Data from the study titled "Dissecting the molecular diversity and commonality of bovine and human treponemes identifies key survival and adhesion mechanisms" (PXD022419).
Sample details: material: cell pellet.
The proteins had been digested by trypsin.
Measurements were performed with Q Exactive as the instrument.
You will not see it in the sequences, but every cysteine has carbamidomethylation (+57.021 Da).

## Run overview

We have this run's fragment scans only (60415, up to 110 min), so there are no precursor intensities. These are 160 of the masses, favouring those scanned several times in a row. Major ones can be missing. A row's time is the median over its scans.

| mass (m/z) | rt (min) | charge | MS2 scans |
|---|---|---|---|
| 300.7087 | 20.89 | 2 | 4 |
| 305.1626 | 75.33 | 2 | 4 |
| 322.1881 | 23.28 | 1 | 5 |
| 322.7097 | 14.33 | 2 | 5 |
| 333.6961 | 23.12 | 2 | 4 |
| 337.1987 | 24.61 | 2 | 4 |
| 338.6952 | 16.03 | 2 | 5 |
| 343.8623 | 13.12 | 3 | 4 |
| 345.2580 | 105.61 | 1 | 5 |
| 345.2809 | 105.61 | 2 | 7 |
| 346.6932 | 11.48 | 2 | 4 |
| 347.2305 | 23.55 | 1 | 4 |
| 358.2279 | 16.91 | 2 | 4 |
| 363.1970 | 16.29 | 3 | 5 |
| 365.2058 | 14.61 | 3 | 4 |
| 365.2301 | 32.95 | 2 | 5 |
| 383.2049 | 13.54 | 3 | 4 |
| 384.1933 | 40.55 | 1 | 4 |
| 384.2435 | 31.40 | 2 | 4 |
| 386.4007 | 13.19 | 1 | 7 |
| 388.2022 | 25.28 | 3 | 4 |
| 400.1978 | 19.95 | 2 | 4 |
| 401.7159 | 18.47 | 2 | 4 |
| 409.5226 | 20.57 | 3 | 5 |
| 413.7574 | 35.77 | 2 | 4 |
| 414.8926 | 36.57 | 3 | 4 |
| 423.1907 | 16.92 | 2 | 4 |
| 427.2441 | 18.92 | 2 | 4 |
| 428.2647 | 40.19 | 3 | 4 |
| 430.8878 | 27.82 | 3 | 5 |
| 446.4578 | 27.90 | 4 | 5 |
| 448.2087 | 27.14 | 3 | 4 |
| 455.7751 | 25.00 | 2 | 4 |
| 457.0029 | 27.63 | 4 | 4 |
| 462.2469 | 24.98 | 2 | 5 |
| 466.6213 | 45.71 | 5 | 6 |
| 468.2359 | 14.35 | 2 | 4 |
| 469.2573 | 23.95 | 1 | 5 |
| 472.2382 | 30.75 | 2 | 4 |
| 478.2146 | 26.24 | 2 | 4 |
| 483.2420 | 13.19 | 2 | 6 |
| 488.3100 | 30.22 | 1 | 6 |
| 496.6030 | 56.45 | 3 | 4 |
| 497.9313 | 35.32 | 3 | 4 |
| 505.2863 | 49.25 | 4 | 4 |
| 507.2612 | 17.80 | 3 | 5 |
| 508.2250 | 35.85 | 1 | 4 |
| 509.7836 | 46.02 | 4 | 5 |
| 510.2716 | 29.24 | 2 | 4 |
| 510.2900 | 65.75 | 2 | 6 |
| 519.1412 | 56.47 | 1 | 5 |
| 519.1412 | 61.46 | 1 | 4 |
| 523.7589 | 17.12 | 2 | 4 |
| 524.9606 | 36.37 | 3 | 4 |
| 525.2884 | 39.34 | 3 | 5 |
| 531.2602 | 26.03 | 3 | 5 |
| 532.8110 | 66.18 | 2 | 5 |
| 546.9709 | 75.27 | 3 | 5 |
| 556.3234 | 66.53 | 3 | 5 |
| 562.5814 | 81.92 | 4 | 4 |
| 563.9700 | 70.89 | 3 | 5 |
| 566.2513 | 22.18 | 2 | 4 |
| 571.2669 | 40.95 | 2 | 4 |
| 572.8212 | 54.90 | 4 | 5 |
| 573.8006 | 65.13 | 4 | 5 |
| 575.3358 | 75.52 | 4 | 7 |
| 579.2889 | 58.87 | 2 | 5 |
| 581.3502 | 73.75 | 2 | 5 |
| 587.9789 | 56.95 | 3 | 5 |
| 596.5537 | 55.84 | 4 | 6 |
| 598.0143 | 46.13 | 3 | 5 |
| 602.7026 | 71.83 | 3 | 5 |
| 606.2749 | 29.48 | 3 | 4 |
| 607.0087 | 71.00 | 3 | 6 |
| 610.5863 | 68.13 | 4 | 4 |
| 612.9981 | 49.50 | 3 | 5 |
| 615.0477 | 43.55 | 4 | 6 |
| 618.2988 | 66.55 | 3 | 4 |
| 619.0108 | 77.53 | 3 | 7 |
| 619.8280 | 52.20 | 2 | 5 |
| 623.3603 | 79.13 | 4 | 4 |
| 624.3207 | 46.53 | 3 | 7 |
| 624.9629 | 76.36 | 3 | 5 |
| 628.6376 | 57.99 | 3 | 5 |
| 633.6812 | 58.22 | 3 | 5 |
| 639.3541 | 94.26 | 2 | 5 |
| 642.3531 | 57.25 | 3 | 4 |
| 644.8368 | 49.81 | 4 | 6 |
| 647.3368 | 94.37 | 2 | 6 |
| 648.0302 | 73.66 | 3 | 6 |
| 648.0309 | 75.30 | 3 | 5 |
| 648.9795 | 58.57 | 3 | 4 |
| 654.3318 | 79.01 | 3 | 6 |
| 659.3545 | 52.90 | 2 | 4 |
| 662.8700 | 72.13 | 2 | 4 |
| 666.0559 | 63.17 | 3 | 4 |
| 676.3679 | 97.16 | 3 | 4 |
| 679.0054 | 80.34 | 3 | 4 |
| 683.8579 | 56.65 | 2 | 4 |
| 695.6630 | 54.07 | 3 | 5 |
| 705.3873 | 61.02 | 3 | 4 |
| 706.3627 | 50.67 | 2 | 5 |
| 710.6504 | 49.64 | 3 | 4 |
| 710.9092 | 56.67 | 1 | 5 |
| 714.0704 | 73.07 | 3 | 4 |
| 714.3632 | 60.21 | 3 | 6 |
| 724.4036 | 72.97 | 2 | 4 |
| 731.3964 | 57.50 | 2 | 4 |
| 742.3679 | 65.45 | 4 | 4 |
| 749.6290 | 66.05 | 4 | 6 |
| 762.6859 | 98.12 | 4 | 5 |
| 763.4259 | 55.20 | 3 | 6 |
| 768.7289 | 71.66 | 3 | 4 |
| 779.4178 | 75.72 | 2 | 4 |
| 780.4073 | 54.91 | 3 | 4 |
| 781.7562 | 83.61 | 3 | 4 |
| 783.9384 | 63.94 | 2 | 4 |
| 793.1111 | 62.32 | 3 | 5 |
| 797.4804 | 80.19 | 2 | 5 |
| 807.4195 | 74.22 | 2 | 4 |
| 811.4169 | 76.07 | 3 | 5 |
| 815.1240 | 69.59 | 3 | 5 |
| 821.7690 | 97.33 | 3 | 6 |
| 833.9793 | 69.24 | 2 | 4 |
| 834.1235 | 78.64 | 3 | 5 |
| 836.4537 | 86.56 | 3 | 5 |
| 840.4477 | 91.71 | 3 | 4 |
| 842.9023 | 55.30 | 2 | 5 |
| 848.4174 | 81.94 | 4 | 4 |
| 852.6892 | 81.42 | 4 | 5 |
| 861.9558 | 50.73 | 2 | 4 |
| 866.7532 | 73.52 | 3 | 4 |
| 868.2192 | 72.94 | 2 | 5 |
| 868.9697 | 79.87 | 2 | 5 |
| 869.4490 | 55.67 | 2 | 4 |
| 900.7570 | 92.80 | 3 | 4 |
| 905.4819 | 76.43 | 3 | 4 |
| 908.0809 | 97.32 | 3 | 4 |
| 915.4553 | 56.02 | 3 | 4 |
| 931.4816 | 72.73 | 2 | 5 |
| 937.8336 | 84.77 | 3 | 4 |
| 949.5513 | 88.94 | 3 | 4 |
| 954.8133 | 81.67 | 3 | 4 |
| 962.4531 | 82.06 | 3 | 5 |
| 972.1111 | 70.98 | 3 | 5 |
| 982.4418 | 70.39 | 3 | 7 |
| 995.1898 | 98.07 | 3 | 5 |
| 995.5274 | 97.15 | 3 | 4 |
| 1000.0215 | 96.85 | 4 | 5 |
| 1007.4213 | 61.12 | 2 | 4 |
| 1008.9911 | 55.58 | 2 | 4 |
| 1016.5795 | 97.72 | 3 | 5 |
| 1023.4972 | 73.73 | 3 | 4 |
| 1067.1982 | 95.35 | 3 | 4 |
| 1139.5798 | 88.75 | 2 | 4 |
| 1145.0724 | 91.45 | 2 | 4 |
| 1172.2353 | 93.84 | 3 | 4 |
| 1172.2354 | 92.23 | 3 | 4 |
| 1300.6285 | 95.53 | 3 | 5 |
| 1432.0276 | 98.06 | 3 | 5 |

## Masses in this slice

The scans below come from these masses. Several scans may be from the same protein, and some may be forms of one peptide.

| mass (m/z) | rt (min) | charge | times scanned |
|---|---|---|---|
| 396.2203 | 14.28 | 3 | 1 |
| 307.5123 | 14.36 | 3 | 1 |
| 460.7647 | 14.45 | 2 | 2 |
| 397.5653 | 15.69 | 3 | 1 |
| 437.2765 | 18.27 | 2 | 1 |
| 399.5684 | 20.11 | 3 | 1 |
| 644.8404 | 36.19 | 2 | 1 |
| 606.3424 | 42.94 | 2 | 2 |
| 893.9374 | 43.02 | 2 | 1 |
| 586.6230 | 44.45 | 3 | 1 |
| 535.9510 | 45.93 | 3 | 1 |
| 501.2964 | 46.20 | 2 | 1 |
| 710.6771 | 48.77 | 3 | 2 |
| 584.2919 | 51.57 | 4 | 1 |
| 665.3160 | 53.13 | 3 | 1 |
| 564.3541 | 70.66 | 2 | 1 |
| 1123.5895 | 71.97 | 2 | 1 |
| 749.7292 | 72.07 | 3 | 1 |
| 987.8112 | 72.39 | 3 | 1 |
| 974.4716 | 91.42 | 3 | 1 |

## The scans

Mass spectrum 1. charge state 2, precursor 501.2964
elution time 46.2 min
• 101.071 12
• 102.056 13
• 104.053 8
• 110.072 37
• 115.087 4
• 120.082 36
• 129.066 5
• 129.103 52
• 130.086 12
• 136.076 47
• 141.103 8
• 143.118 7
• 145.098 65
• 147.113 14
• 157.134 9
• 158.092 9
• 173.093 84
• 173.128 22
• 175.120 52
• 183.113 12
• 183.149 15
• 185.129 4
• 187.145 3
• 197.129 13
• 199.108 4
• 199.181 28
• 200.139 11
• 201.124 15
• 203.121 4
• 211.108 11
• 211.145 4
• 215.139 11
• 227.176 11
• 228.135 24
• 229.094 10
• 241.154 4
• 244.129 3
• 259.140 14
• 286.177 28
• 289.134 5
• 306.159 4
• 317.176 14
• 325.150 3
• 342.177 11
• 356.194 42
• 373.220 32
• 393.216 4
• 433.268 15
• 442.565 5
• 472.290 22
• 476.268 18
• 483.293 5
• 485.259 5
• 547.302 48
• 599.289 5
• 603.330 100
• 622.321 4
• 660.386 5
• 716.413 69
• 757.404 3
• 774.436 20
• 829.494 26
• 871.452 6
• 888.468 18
Best candidate: TALIMVPTR 99%
Source protein: ATP-dependent RNA helicase RhlB (Modular protein) (FUT82_12175, A0A0B7GRH9, Treponema phagedenis)
Peak labels: 104.05 -> M immonium | 145.10 -> a2 | 157.13 -> internal AL-CO | 158.09 -> y1-NH3 | 173.09 -> b2 | 175.12 -> y1 | 185.13 -> internal AL | 197.13 -> internal VP | 199.11 -> internal PT | 199.18 -> internal LI-CO | 227.18 -> internal LI | 228.14 -> y4-NH3^2 | 259.14 -> y2-NH3 | 286.18 -> b3 | 356.19 -> y3-NH3 | 373.22 -> y3 | 472.29 -> y4 | 603.33 -> y5 | 716.41 -> y6 | 829.49 -> y7
Further peaks fit a co-eluting peptide: INNLAGLMR, 2+, precursor 501.28. Ions: 306.16 -> y2 | 342.18 -> b3 | 476.27 -> y4 | 547.30 -> y5 | 660.39 -> y6 | 774.44 -> y7 | 888.47 -> y8

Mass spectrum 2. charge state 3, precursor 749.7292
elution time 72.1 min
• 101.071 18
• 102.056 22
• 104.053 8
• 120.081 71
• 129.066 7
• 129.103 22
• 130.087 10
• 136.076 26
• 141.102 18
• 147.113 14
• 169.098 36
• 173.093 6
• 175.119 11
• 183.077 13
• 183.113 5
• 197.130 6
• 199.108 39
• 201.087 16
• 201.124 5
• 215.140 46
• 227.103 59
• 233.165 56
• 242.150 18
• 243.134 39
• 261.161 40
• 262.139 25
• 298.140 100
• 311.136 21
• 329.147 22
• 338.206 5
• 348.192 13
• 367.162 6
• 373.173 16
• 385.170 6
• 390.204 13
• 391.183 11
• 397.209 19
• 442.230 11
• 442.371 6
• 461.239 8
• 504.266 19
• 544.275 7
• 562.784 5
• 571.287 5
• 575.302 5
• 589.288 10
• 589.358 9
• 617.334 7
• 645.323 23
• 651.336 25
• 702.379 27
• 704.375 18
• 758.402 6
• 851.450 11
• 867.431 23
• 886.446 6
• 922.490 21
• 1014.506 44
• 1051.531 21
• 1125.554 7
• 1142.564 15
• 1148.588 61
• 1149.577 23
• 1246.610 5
Best candidate: FIEAQIPAEVPEASLFIEDK with an M+1 precursor 99%
Source protein: ATP-dependent RNA helicase RhlB (Modular protein) (FUT82_12175, A0A0B7GRH9, Treponema phagedenis)
Peak labels: 101.07 -> Q immonium | 102.06 -> E immonium | 120.08 -> F immonium | 129.10 -> y1-H2O | 130.09 -> y1-NH3 | 147.11 -> y1 | 233.17 -> a2 | 261.16 -> b2 | 262.14 -> y2 | 298.14 -> internal PAE | 311.14 -> internal EAQ-H2O | 329.15 -> internal EAQ | 348.19 -> internal SLF | 373.17 -> y3-H2O | 385.17 -> internal PEAS | 390.20 -> b3 | 391.18 -> y3 | 397.21 -> internal PAEV | 442.23 -> internal IEAQ | 461.24 -> b4 | 504.27 -> y4 | 571.29 -> b5-H2O | 645.32 -> internal PEASLF | 651.34 -> y5 | 702.38 -> b6 | 851.45 -> y7 | 922.49 -> y8 | 1051.53 -> y9 | 1148.59 -> y10

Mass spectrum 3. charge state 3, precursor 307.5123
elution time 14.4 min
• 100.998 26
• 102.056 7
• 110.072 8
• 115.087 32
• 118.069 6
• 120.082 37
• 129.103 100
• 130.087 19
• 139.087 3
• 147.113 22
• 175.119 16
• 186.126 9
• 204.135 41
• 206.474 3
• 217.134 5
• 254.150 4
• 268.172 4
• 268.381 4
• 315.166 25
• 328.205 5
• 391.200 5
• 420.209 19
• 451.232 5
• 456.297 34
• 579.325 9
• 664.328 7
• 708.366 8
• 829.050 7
Best candidate: KKPFSEGK 85%
Source protein: ATP-dependent RNA helicase RhlB (Modular protein) (FUT82_12175, A0A0B7GRH9, Treponema phagedenis)
Peak labels: 102.06 -> E immonium | 120.08 -> F immonium | 129.10 -> b2^2 | 130.09 -> y1-NH3 | 147.11 -> y1 | 186.13 -> y2-H2O | 204.14 -> y2 | 315.17 -> y3-H2O | 420.21 -> y4 | 664.33 -> y6

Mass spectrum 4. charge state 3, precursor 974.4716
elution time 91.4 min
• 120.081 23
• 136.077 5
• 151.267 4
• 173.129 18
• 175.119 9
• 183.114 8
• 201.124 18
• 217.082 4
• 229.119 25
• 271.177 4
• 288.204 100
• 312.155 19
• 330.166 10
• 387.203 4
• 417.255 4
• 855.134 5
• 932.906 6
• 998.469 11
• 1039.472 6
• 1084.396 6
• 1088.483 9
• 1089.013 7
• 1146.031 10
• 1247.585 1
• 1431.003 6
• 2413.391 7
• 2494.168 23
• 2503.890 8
Best candidate: LDTVGFLVVDEADRMFDMGFYPDLR 90%
Source protein: ATP-dependent RNA helicase RhlB (Modular protein) (FUT82_12175, A0A0B7GRH9, Treponema phagedenis)
Peak labels: 120.08 -> F immonium | 136.08 -> Y immonium | 175.12 -> y1 | 201.12 -> a2 | 217.08 -> internal DT | 229.12 -> b2 | 271.18 -> y2-NH3 | 288.20 -> y2 | 312.16 -> b3-H2O | 330.17 -> b3 | 998.47 -> y8

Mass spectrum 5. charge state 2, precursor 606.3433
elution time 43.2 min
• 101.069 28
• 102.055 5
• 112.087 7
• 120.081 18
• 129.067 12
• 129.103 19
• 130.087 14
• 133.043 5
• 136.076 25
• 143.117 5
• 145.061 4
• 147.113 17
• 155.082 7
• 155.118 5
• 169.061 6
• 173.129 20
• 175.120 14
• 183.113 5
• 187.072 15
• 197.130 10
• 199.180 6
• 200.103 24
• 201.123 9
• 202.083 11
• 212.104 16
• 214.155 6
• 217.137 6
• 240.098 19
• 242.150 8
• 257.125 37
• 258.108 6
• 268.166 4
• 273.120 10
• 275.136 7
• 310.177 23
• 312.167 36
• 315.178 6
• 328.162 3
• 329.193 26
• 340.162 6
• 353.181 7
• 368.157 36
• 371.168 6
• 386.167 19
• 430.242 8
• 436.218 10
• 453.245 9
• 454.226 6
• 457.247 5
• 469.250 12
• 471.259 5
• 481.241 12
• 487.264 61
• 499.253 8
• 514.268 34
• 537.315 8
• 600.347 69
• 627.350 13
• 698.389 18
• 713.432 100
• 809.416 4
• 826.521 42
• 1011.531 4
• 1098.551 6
Best candidate: EGAQILIGTPGR 99%
Source protein: ATP-dependent RNA helicase RhlB (Modular protein) (FUT82_12175, A0A0B7GRH9, Treponema phagedenis)
Peak labels: 102.06 -> a1 | 112.09 -> R-NH3 immonium | 129.07 -> internal GA | 155.08 -> internal PG | 169.06 -> b2-H2O | 175.12 -> y1 | 187.07 -> b2 | 200.10 -> internal AQ | 214.16 -> internal QI-CO | 240.10 -> b3-H2O | 242.15 -> internal QI | 257.13 -> internal GAQ | 258.11 -> b3 | 312.17 -> y3-NH3 | 329.19 -> y3 | 368.16 -> b4-H2O | 386.17 -> b4 | 430.24 -> y4 | 469.25 -> y5-H2O | 471.26 -> a5 | 481.24 -> b5-H2O | 487.26 -> y5 | 499.25 -> b5 | 600.35 -> y6 | 713.43 -> y7 | 826.52 -> y8
Further peaks fit a co-eluting peptide: LSGGAQAIGFYK, 2+, precursor 606.33. Ions: 147.11 -> y1 | 201.12 -> b2 | 310.18 -> y2 | 457.25 -> y3 | 514.27 -> y4 | 627.35 -> y5 | 698.39 -> b8 | 1011.53 -> y10

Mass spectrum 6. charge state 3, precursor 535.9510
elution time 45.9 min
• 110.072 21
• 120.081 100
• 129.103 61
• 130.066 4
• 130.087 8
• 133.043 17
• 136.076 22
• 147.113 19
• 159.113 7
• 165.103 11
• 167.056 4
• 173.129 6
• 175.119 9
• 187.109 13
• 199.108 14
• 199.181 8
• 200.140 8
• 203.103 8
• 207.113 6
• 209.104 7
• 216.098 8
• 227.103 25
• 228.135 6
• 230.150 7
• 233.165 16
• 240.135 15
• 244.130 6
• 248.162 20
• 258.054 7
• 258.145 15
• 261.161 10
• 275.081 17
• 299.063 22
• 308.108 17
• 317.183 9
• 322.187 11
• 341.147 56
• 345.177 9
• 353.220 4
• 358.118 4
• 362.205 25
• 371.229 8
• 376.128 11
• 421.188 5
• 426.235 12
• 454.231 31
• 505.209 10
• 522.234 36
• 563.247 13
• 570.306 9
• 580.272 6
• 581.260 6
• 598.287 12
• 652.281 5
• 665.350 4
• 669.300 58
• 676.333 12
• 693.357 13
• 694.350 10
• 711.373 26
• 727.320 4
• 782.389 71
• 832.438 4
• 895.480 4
Best candidate: EKPENLIIFCNTK 99%
Source protein: ATP-dependent RNA helicase RhlB (Modular protein) (FUT82_12175, A0A0B7GRH9, Treponema phagedenis)
Peak labels: 120.08 -> F immonium | 129.10 -> y1-H2O | 130.09 -> y1-NH3 | 133.04 -> C(cam) immonium | 147.11 -> y1 | 199.11 -> internal PE-CO | 200.14 -> internal NL-CO | 216.10 -> internal NT | 227.10 -> internal PE | 228.14 -> internal NL | 230.15 -> a2 | 233.17 -> internal IF-CO | 240.14 -> b2-H2O | 248.16 -> y2 | 258.15 -> b2 | 261.16 -> internal IF | 275.08 -> internal CN | 308.11 -> internal FC | 341.15 -> internal PEN | 345.18 -> y3-NH3 | 358.12 -> internal CNT-H2O | 362.21 -> y3 | 376.13 -> internal CNT | 454.23 -> internal PENL | 505.21 -> y4-NH3 | 522.23 -> y4 | 580.27 -> b5-H2O | 581.26 -> b5-NH3 | 598.29 -> b5 | 652.28 -> y5-NH3 | 669.30 -> y5 | 693.36 -> b6-H2O | 694.35 -> b6-NH3 | 711.37 -> b6 | 782.39 -> y6 | 895.48 -> y7

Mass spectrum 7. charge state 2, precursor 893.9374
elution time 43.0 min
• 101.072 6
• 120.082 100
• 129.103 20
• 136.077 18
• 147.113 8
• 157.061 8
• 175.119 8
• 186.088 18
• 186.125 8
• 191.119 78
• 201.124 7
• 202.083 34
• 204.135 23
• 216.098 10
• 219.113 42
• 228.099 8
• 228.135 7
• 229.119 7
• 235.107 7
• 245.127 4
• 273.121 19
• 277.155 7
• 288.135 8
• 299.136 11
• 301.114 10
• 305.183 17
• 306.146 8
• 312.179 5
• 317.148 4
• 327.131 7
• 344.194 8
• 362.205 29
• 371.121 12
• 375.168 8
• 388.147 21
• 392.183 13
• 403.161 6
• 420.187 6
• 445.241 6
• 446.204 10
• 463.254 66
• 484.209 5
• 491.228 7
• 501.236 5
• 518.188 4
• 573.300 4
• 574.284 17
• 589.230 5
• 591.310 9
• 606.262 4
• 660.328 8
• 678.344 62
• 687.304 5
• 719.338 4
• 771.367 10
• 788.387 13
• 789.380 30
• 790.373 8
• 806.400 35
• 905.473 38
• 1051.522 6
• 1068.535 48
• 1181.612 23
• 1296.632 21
Best candidate: AFSNADLYVQSQTGTGK 99%
Source protein: ATP-dependent RNA helicase RhlB (Modular protein) (FUT82_12175, A0A0B7GRH9, Treponema phagedenis)
Peak labels: 101.07 -> Q immonium | 120.08 -> F immonium | 129.10 -> y1-H2O | 136.08 -> Y immonium | 147.11 -> y1 | 186.09 -> internal NA | 186.13 -> y2-H2O | 191.12 -> a2 | 201.12 -> internal DL-CO | 202.08 -> internal SN | 204.14 -> y2 | 216.10 -> internal QS | 219.11 -> b2 | 228.14 -> internal VQ | 229.12 -> internal DL | 235.11 -> internal FS | 273.12 -> internal SNA | 277.16 -> internal LY | 288.14 -> b3-H2O | 299.14 -> internal SQT-H2O | 301.11 -> internal NAD | 305.18 -> y3 | 306.15 -> b3 | 317.15 -> internal SQT | 344.19 -> y4-H2O | 362.21 -> y4 | 388.15 -> internal SNAD | 392.18 -> internal DLY | 403.16 -> b4-NH3 | 420.19 -> b4 | 445.24 -> y5-H2O | 463.25 -> y5 | 491.23 -> b5 | 573.30 -> y6-H2O | 574.28 -> y6-NH3 | 589.23 -> b6-NH3 | 591.31 -> y6 | 606.26 -> b6 | 660.33 -> y7-H2O | 678.34 -> y7 | 719.34 -> b7 | 788.39 -> y8-H2O | 789.38 -> y8-NH3 | 806.40 -> y8 | 905.47 -> y9 | 1051.52 -> y10-NH3 | 1068.54 -> y10 | 1181.61 -> y11 | 1296.63 -> y12

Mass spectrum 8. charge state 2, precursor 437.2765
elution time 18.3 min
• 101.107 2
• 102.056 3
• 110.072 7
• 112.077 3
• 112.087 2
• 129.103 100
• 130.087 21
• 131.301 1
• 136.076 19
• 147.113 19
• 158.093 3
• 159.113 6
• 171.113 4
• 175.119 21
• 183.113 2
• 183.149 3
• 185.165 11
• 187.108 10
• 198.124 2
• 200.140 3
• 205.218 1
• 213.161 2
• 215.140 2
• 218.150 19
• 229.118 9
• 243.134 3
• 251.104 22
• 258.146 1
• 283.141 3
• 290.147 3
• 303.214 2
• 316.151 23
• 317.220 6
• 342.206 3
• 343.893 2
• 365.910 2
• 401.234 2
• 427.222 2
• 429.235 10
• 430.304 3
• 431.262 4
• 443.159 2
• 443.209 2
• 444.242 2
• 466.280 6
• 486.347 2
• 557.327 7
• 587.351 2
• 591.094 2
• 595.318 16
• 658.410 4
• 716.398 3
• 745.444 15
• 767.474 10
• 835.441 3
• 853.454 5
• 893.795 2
Best candidate: KSVEIVAK 99%
Source protein: ATP-dependent RNA helicase RhlB (Modular protein) (FUT82_12175, A0A0B7GRH9, Treponema phagedenis)
Peak labels: 101.11 -> a1 | 102.06 -> E immonium | 129.10 -> y1-H2O | 130.09 -> y1-NH3 | 147.11 -> y1 | 198.12 -> b2-H2O | 200.14 -> y2-H2O | 218.15 -> y2 | 316.15 -> internal SVE | 317.22 -> y3 | 427.22 -> b4-NH3 | 429.24 -> internal SVEI | 430.30 -> y4 | 444.24 -> b4 | 557.33 -> b5 | 658.41 -> y6 | 745.44 -> y7

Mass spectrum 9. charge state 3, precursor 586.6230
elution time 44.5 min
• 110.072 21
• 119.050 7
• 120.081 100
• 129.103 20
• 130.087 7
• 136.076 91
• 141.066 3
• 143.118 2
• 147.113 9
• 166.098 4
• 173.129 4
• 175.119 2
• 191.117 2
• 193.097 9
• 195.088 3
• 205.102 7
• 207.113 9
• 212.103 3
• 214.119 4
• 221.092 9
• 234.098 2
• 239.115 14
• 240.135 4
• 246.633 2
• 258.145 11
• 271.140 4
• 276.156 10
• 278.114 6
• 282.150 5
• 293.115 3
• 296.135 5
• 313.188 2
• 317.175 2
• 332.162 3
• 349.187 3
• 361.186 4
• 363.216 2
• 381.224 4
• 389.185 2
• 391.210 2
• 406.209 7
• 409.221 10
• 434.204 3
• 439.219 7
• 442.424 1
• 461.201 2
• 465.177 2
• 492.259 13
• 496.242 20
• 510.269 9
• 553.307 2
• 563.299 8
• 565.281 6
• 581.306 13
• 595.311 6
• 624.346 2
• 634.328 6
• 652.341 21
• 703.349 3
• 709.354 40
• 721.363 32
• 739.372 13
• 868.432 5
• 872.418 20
Best candidate: HTGITAASFYGGVGYEK 99%
Source protein: ATP-dependent RNA helicase RhlB (Modular protein) (FUT82_12175, A0A0B7GRH9, Treponema phagedenis)
Peak labels: 110.07 -> H immonium | 120.08 -> F immonium | 129.10 -> y1-H2O | 130.09 -> y1-NH3 | 136.08 -> Y immonium | 147.11 -> y1 | 193.10 -> internal YG-CO | 214.12 -> internal GGV | 221.09 -> internal YG | 239.12 -> b2 | 246.63 -> b5-H2O^2 | 258.15 -> y2-H2O | 271.14 -> internal GGVG | 276.16 -> y2 | 278.11 -> internal YGG | 282.15 -> b6-H2O^2 | 293.12 -> internal YE | 296.14 -> b3 | 361.19 -> b8-H2O^2 | 381.22 -> a4 | 391.21 -> b4-H2O | 409.22 -> b4 | 439.22 -> y3 | 492.26 -> b5-H2O | 496.24 -> y4 | 510.27 -> b5 | 553.31 -> a6 | 563.30 -> b6-H2O | 581.31 -> b6 | 595.31 -> y5 | 624.35 -> a7 | 634.33 -> b7-H2O | 652.34 -> b7 | 709.35 -> y7 | 721.36 -> b8-H2O | 739.37 -> b8 | 868.43 -> b9-H2O | 872.42 -> y8

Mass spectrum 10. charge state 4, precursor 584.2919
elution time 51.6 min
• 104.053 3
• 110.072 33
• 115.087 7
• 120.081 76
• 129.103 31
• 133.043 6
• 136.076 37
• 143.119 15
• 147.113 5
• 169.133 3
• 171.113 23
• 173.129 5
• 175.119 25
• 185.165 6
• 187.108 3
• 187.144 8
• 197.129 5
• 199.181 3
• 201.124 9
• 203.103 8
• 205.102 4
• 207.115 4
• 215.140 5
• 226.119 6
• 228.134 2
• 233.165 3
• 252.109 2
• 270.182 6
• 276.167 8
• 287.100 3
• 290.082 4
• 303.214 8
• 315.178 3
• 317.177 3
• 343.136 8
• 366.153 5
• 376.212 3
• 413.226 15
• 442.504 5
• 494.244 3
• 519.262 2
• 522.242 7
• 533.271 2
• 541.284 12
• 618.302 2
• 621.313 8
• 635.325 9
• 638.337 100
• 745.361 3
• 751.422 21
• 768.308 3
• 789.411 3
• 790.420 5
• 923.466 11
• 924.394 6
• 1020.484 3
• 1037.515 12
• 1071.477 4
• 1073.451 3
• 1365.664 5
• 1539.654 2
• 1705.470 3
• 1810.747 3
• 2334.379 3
Best candidate: LGVNNHICEFLNGDLPQHTR 99%
Source protein: ATP-dependent RNA helicase RhlB (Modular protein) (FUT82_12175, A0A0B7GRH9, Treponema phagedenis)
Peak labels: 110.07 -> H immonium | 120.08 -> F immonium | 133.04 -> C(cam) immonium | 143.12 -> a2 | 171.11 -> b2 | 175.12 -> y1 | 207.12 -> y3^2 | 226.12 -> internal PQ | 228.13 -> internal LN | 252.11 -> internal NH | 270.18 -> b3 | 276.17 -> y2 | 287.10 -> internal NGD | 290.08 -> internal CE | 366.15 -> internal NNH | 376.21 -> y6^2 | 413.23 -> y3 | 519.26 -> y9^2 | 541.28 -> y4 | 618.30 -> b6-NH3 | 621.31 -> y5-NH3 | 635.33 -> b6 | 638.34 -> y5 | 751.42 -> y6 | 923.47 -> y8 | 1020.48 -> y9-NH3 | 1037.52 -> y9

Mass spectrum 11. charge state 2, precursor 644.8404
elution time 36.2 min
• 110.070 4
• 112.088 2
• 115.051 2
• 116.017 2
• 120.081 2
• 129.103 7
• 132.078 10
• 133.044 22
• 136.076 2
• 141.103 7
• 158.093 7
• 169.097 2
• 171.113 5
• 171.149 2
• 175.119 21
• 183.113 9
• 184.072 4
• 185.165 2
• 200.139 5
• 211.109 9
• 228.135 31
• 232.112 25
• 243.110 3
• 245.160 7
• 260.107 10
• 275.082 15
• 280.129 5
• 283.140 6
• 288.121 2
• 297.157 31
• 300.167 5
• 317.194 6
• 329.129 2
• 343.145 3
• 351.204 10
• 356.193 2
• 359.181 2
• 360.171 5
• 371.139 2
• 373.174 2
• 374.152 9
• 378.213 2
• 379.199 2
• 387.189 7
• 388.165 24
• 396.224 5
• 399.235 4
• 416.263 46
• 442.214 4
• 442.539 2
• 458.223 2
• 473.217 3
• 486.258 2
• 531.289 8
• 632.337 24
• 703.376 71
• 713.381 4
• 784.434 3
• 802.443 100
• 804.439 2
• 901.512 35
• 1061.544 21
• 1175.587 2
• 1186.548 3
Best candidate: INCVVATDVAAR 99%
Source protein: ATP-dependent RNA helicase RhlB (Modular protein) (FUT82_12175, A0A0B7GRH9, Treponema phagedenis)
Peak labels: 112.09 -> R-NH3 immonium | 133.04 -> C(cam) immonium | 158.09 -> y1-NH3 | 171.11 -> internal VA | 175.12 -> y1 | 200.14 -> a2 | 211.11 -> b2-NH3 | 228.14 -> b2 | 232.11 -> internal CV-CO | 260.11 -> internal CV | 275.08 -> internal NC | 288.12 -> internal ATD | 300.17 -> y3-NH3 | 317.19 -> y3 | 360.17 -> a3 | 371.14 -> b3-NH3 | 374.15 -> internal NCV | 387.19 -> internal VATD | 388.17 -> b3 | 399.24 -> y4-NH3 | 416.26 -> y4 | 473.22 -> internal NCVV | 531.29 -> y5 | 632.34 -> y6 | 703.38 -> y7 | 784.43 -> y8-H2O | 802.44 -> y8 | 901.51 -> y9 | 1061.54 -> y10 | 1175.59 -> y11

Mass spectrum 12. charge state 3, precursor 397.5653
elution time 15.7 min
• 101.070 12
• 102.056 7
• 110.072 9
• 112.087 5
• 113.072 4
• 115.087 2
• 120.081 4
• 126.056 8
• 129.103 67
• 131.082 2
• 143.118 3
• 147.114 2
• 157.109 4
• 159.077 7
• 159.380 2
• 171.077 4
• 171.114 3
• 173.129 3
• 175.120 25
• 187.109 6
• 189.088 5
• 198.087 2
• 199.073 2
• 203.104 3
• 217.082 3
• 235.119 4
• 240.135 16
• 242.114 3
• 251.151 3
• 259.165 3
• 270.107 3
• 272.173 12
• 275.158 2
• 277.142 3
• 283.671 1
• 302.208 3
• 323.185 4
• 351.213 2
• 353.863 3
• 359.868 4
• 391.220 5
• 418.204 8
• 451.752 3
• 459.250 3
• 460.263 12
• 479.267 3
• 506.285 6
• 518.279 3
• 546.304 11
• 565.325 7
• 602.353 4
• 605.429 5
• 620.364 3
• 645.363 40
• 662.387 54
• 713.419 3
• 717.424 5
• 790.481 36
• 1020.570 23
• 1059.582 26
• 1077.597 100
Best candidate: LGTEKPHRPR 99%
Source protein: ATP-dependent RNA helicase RhlB (Modular protein) (FUT82_12175, A0A0B7GRH9, Treponema phagedenis)
Peak labels: 102.06 -> E immonium | 110.07 -> H immonium | 112.09 -> R-NH3 immonium | 131.08 -> internal GT-CO | 143.12 -> a2 | 157.11 -> y1-H2O | 159.08 -> internal GT | 171.11 -> b2 | 175.12 -> y1 | 235.12 -> internal PH | 272.17 -> y2 | 323.19 -> y5-NH3^2 | 359.87 -> y9^3 | 391.22 -> internal PHR | 451.75 -> b8-NH3^2 | 460.26 -> b8^2 | 645.36 -> y5-NH3 | 662.39 -> y5 | 790.48 -> y6 | 1020.57 -> y8 | 1059.58 -> y9-H2O | 1077.60 -> y9

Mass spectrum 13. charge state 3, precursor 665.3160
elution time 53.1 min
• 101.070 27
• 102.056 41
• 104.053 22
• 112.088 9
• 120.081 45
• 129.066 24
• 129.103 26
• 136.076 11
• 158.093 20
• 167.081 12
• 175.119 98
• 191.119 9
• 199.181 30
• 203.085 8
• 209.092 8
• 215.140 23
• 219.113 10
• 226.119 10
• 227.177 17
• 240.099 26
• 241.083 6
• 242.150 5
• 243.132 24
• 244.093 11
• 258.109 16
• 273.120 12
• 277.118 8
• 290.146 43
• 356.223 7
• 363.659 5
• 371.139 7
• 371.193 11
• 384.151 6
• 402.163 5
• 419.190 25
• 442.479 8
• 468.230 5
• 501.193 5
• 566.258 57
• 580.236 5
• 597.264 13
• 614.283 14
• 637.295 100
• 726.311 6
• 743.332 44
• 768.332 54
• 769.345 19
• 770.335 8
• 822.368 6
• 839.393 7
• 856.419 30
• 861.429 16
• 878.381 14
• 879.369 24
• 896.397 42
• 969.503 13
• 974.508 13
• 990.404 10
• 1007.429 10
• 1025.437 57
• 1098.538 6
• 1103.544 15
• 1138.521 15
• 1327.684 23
Best candidate: NKNEQELLEQMAFEDR 98%
Source protein: ATP-dependent RNA helicase RhlB (Modular protein) (FUT82_12175, A0A0B7GRH9, Treponema phagedenis)
Peak labels: 101.07 -> Q immonium | 102.06 -> E immonium | 104.05 -> M immonium | 112.09 -> R-NH3 immonium | 120.08 -> F immonium | 158.09 -> y1-NH3 | 175.12 -> y1 | 191.12 -> internal AF-CO | 199.18 -> internal LL-CO | 203.09 -> internal MA | 215.14 -> internal EL-CO | 219.11 -> internal AF | 226.12 -> b2-NH3 | 227.18 -> internal LL | 240.10 -> internal EQ-H2O | 243.13 -> internal EL | 244.09 -> internal NE | 258.11 -> internal EQ | 273.12 -> y2-NH3 | 277.12 -> internal FE | 290.15 -> y2 | 363.66 -> b6-NH3^2 | 371.19 -> internal QEL | 402.16 -> y3-NH3 | 419.19 -> y3 | 501.19 -> internal NEQE | 566.26 -> y4 | 597.26 -> b5-NH3 | 637.30 -> y5 | 726.31 -> b6-NH3 | 743.33 -> b6 | 768.33 -> y6 | 839.39 -> b7-NH3 | 856.42 -> b7 | 878.38 -> y7-H2O | 879.37 -> y7-NH3 | 896.40 -> y7 | 969.50 -> b8 | 1007.43 -> y8-H2O | 1025.44 -> y8 | 1098.54 -> b9 | 1138.52 -> y9

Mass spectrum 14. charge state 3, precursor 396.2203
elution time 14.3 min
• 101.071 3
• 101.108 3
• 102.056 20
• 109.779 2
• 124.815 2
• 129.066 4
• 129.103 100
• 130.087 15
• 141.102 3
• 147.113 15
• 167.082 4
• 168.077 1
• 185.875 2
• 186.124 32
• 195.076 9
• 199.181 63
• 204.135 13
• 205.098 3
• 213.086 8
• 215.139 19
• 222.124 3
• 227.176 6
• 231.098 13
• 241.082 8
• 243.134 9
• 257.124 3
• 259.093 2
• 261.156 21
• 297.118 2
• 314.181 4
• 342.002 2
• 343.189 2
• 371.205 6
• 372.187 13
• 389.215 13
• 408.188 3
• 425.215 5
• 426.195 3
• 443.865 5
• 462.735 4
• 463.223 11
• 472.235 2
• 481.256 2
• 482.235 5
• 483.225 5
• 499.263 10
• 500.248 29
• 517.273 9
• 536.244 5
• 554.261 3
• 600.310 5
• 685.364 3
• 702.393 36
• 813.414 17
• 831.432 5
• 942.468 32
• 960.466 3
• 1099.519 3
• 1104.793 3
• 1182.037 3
Best candidate: IIEEGKQQGGK 99%
Source protein: ATP-dependent RNA helicase RhlB (Modular protein) (FUT82_12175, A0A0B7GRH9, Treponema phagedenis)
Peak labels: 101.07 -> Q immonium | 101.11 -> K immonium | 102.06 -> E immonium | 129.10 -> y1-H2O | 130.09 -> y1-NH3 | 147.11 -> y1 | 186.12 -> y2-H2O | 199.18 -> a2 | 204.14 -> y2 | 215.14 -> internal IE-CO | 227.18 -> b2 | 231.10 -> internal EE-CO | 241.08 -> internal EE-H2O | 243.13 -> internal IE | 257.12 -> internal QQ | 259.09 -> internal EE | 261.16 -> y3 | 314.18 -> internal GKQ | 343.19 -> y7-NH3^2 | 371.21 -> y4-H2O | 372.19 -> y4-NH3 | 389.22 -> y4 | 500.25 -> y5-NH3 | 517.27 -> y5 | 685.36 -> y7-NH3 | 702.39 -> y7 | 831.43 -> y8 | 942.47 -> y9-H2O

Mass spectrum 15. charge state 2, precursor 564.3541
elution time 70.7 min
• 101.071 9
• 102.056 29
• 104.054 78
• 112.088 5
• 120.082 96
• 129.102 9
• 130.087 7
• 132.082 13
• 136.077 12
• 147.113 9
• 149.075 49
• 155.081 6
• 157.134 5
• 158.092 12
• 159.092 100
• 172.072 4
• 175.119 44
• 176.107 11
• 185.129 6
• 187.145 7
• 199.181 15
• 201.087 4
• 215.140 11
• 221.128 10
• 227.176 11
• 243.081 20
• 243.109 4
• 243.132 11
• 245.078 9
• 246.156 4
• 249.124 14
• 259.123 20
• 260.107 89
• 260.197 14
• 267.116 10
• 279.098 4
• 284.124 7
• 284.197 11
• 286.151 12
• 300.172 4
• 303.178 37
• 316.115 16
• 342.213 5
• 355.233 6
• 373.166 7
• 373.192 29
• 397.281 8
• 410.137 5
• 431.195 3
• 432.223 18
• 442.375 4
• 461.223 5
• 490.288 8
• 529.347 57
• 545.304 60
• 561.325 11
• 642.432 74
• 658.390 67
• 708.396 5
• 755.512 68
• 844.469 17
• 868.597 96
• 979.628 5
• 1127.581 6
Best candidate: MQLLLGILAR 99%
Source protein: ATP-dependent RNA helicase RhlB (Modular protein) (FUT82_12175, A0A0B7GRH9, Treponema phagedenis)
Peak labels: 101.07 -> Q immonium | 104.05 -> M immonium | 112.09 -> R-NH3 immonium | 157.13 -> internal LA-CO | 158.09 -> y1-NH3 | 175.12 -> y1 | 185.13 -> internal LA | 199.18 -> internal LL-CO | 227.18 -> internal LL | 243.08 -> b2-NH3 | 246.16 -> y2 | 260.11 -> b2 | 284.20 -> internal LLG | 342.21 -> y3-NH3 | 355.23 -> internal QLL | 373.19 -> b3 | 397.28 -> internal LLLG | 529.35 -> y5 | 642.43 -> y6 | 755.51 -> y7 | 868.60 -> y8 | 979.63 -> y9-NH3

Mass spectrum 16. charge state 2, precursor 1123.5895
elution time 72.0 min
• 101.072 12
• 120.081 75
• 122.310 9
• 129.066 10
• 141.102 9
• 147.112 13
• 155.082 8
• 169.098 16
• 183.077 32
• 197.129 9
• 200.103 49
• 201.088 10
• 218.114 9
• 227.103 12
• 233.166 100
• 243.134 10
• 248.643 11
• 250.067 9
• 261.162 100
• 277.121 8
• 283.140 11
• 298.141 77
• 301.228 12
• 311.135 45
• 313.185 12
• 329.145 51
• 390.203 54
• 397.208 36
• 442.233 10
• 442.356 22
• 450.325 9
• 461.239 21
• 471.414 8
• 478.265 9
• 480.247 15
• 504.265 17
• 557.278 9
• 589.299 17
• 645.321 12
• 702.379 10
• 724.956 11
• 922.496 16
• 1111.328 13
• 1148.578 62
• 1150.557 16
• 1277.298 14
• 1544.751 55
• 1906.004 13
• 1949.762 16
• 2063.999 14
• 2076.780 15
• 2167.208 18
Best candidate: FIEAQIPAEVPEASLFIEDK 90%
Source protein: ATP-dependent RNA helicase RhlB (Modular protein) (FUT82_12175, A0A0B7GRH9, Treponema phagedenis)
Peak labels: 101.07 -> Q immonium | 120.08 -> F immonium | 147.11 -> y1 | 233.17 -> a2 | 261.16 -> b2 | 298.14 -> internal PAE | 311.14 -> internal EAQ-H2O | 313.19 -> internal AQI | 329.15 -> internal EAQ | 390.20 -> b3 | 397.21 -> internal PAEV | 461.24 -> b4 | 504.27 -> y4 | 589.30 -> b5 | 645.32 -> internal PEASLF | 702.38 -> b6 | 922.50 -> y8 | 1148.58 -> y10

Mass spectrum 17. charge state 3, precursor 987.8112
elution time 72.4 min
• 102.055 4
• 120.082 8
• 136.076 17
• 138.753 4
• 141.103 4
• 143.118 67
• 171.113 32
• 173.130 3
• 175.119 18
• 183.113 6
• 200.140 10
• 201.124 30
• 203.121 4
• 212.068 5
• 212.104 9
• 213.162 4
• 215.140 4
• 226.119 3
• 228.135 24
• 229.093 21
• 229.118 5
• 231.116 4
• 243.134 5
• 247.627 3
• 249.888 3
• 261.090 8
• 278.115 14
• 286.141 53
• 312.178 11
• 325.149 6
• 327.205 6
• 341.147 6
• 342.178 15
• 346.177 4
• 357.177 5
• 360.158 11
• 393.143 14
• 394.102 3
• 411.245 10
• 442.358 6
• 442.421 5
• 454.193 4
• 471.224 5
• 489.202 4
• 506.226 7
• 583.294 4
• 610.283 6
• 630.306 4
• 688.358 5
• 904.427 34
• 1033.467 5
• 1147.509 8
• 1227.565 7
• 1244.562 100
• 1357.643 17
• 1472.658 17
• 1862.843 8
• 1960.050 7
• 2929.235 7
Best candidate: GIDINNLEMVINYDLPNESENYVHR 99%
Source protein: ATP-dependent RNA helicase RhlB (Modular protein) (FUT82_12175, A0A0B7GRH9, Treponema phagedenis)
Peak labels: 102.06 -> E immonium | 136.08 -> Y immonium | 143.12 -> a2 | 171.11 -> b2 | 175.12 -> y1 | 200.14 -> internal IN-CO | 201.12 -> internal ID-CO | 203.12 -> internal MV-CO | 212.10 -> internal PN | 215.14 -> internal LE-CO | 228.14 -> internal IN | 229.09 -> internal NN | 229.12 -> internal ID | 231.12 -> internal MV | 243.13 -> internal LE | 261.09 -> internal EM | 278.12 -> internal NY | 286.14 -> b3 | 312.18 -> y2 | 341.15 -> internal PNE | 342.18 -> internal INN | 357.18 -> internal NLE | 360.16 -> internal EMV | 393.14 -> internal NYD | 411.25 -> y3 | 506.23 -> internal INYD | 610.28 -> b6-NH3 | 688.36 -> y5 | 904.43 -> y7 | 1033.47 -> y8 | 1147.51 -> y9 | 1244.56 -> y10 | 1357.64 -> y11 | 1472.66 -> y12 | 1862.84 -> y15

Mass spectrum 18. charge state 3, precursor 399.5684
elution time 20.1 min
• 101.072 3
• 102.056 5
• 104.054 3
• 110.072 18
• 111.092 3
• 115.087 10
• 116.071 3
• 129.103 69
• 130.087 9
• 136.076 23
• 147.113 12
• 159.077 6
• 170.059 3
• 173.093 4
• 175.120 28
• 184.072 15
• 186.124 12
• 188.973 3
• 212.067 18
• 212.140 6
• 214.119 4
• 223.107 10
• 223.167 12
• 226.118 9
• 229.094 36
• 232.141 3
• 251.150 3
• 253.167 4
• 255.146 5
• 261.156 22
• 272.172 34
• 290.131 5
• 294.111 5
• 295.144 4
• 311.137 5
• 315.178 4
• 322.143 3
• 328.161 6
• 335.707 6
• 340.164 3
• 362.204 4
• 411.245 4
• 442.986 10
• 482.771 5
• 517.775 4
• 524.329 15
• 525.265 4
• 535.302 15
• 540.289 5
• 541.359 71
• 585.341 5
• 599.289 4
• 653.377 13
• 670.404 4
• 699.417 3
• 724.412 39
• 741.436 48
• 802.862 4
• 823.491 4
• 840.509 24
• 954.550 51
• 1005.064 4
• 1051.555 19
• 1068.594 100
Best candidate: KNNVAELRPR 99%
Source protein: ATP-dependent RNA helicase RhlB (Modular protein) (FUT82_12175, A0A0B7GRH9, Treponema phagedenis)
Peak labels: 102.06 -> E immonium | 175.12 -> y1 | 186.12 -> internal NV-CO | 214.12 -> internal NV | 226.12 -> b2-NH3 | 229.09 -> internal NN | 255.15 -> y2-NH3 | 272.17 -> y2 | 328.16 -> internal NNV | 335.71 -> y5^2 | 340.16 -> b3-NH3 | 411.25 -> y3-NH3 | 524.33 -> y4-NH3 | 541.36 -> y4 | 653.38 -> y5-NH3 | 670.40 -> y5 | 724.41 -> y6-NH3 | 741.44 -> y6 | 840.51 -> y7 | 954.55 -> y8 | 1068.59 -> y9

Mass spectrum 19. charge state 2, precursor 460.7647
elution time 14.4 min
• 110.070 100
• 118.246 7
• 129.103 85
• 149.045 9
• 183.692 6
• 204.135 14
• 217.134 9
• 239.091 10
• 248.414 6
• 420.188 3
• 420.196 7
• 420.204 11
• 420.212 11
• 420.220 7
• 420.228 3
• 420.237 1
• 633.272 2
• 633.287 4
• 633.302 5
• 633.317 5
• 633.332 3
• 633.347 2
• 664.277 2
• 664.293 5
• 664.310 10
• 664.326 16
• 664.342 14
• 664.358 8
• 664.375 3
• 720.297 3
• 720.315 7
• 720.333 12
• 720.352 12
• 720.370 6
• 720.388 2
The same neutral mass as scan 3, in a different charge state and at about the same time. The peaks in common include scan 3's y2, y4 and y6.
Best candidate: KKPFSEGK 70%
Source protein: ATP-dependent RNA helicase RhlB (Modular protein) (FUT82_12175, A0A0B7GRH9, Treponema phagedenis), if the peptide is right
Peak labels: 129.10 -> y1-H2O | 204.14 -> y2 | 420.21 -> y4 | 664.33 -> y6

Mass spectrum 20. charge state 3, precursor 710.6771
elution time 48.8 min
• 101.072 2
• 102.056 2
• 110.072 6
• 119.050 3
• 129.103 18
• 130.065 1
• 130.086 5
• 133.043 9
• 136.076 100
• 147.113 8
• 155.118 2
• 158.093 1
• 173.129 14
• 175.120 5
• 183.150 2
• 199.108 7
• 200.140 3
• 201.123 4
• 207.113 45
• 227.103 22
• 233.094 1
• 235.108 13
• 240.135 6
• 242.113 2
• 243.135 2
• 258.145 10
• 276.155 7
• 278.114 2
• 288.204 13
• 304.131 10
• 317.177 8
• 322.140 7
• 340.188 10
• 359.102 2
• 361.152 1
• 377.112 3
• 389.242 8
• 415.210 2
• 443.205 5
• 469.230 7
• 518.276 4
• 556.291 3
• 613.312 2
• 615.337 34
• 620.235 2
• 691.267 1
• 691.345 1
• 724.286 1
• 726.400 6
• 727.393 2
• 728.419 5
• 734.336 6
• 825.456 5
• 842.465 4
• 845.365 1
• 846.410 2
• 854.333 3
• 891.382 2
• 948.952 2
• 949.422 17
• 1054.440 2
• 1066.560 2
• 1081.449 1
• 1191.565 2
Best candidate: AYSLCSEKDAYNLPEIEK 99%
Source protein: ATP-dependent RNA helicase RhlB (Modular protein) (FUT82_12175, A0A0B7GRH9, Treponema phagedenis)
Peak labels: 102.06 -> E immonium | 129.10 -> y1-H2O | 130.09 -> y1-NH3 | 133.04 -> C(cam) immonium | 136.08 -> Y immonium | 147.11 -> y1 | 173.13 -> internal SL-CO | 199.11 -> internal PE-CO | 201.12 -> internal SL | 207.11 -> a2 | 227.10 -> internal PE | 235.11 -> b2 | 243.14 -> internal EI | 258.15 -> y2-H2O | 276.16 -> y2 | 278.11 -> internal YN | 304.13 -> b3-H2O | 322.14 -> b3 | 340.19 -> internal LPE | 359.10 -> internal CSE-H2O | 361.15 -> internal SLC | 377.11 -> internal CSE | 389.24 -> y3 | 469.23 -> internal PEIE | 518.28 -> y4 | 615.34 -> y5 | 728.42 -> y6 | 842.47 -> y7 | 1054.44 -> b9
Further peaks fit a co-eluting peptide: AAYHIGIVTGTVSQSEDDLR, 3+, precursor 711.36. Ions: 175.12 -> y1 | 288.20 -> y2 | 443.21 -> b4 | 556.29 -> b5 | 613.31 -> b6 | 734.34 -> y6 | 949.42 -> y8

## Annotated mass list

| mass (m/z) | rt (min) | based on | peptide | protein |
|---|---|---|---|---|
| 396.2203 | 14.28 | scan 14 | IIEEGKQQGGK | ATP-dependent RNA helicase RhlB (Modular protein) (A0A0B7GRH9) |
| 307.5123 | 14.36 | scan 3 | KKPFSEGK | ATP-dependent RNA helicase RhlB (Modular protein) (A0A0B7GRH9) |
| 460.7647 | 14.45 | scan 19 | KKPFSEGK (uncertain) | ATP-dependent RNA helicase RhlB (Modular protein) (A0A0B7GRH9), if the peptide is right |
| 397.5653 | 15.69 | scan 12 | LGTEKPHRPR | ATP-dependent RNA helicase RhlB (Modular protein) (A0A0B7GRH9) |
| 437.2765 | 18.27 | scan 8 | KSVEIVAK | ATP-dependent RNA helicase RhlB (Modular protein) (A0A0B7GRH9) |
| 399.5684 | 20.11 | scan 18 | KNNVAELRPR | ATP-dependent RNA helicase RhlB (Modular protein) (A0A0B7GRH9) |
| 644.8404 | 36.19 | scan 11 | INCVVATDVAAR | ATP-dependent RNA helicase RhlB (Modular protein) (A0A0B7GRH9) |
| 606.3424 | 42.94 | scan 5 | EGAQILIGTPGR | ATP-dependent RNA helicase RhlB (Modular protein) (A0A0B7GRH9) |
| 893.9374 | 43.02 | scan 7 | AFSNADLYVQSQTGTGK | ATP-dependent RNA helicase RhlB (Modular protein) (A0A0B7GRH9) |
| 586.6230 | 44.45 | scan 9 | HTGITAASFYGGVGYEK | ATP-dependent RNA helicase RhlB (Modular protein) (A0A0B7GRH9) |
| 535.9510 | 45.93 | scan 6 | EKPENLIIFCNTK | ATP-dependent RNA helicase RhlB (Modular protein) (A0A0B7GRH9) |
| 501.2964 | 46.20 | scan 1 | TALIMVPTR | ATP-dependent RNA helicase RhlB (Modular protein) (A0A0B7GRH9) |
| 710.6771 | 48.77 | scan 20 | AYSLCSEKDAYNLPEIEK | ATP-dependent RNA helicase RhlB (Modular protein) (A0A0B7GRH9) |
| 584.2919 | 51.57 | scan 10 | LGVNNHICEFLNGDLPQHTR | ATP-dependent RNA helicase RhlB (Modular protein) (A0A0B7GRH9) |
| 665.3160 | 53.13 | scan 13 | NKNEQELLEQMAFEDR | ATP-dependent RNA helicase RhlB (Modular protein) (A0A0B7GRH9) |
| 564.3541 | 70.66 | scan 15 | MQLLLGILAR | ATP-dependent RNA helicase RhlB (Modular protein) (A0A0B7GRH9) |
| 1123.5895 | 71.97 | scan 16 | FIEAQIPAEVPEASLFIEDK | ATP-dependent RNA helicase RhlB (Modular protein) (A0A0B7GRH9) |
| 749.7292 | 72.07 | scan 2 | FIEAQIPAEVPEASLFIEDK with an M+1 precursor | ATP-dependent RNA helicase RhlB (Modular protein) (A0A0B7GRH9) |
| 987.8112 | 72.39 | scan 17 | GIDINNLEMVINYDLPNESENYVHR | ATP-dependent RNA helicase RhlB (Modular protein) (A0A0B7GRH9) |
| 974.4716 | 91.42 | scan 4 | LDTVGFLVVDEADRMFDMGFYPDLR | ATP-dependent RNA helicase RhlB (Modular protein) (A0A0B7GRH9) |

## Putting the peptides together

- Scans 1, 2, 3, 4, 5, 6, 7, 8, 9, 10, 11, 12, 13, 14, 15, 16, 17, 18 and 20: 18 peptides of ATP-dependent RNA helicase RhlB (Modular protein) (FUT82_12175, A0A0B7GRH9, Treponema phagedenis). These scans cover residues 35-51, 73-81, 97-113, 120-131, 143-167, 231-261, 263-282, 294-330, 343-380, 388-407, 415-422, 434-449 and 518-528 of its 539 residues. Scan 19 may belong here too.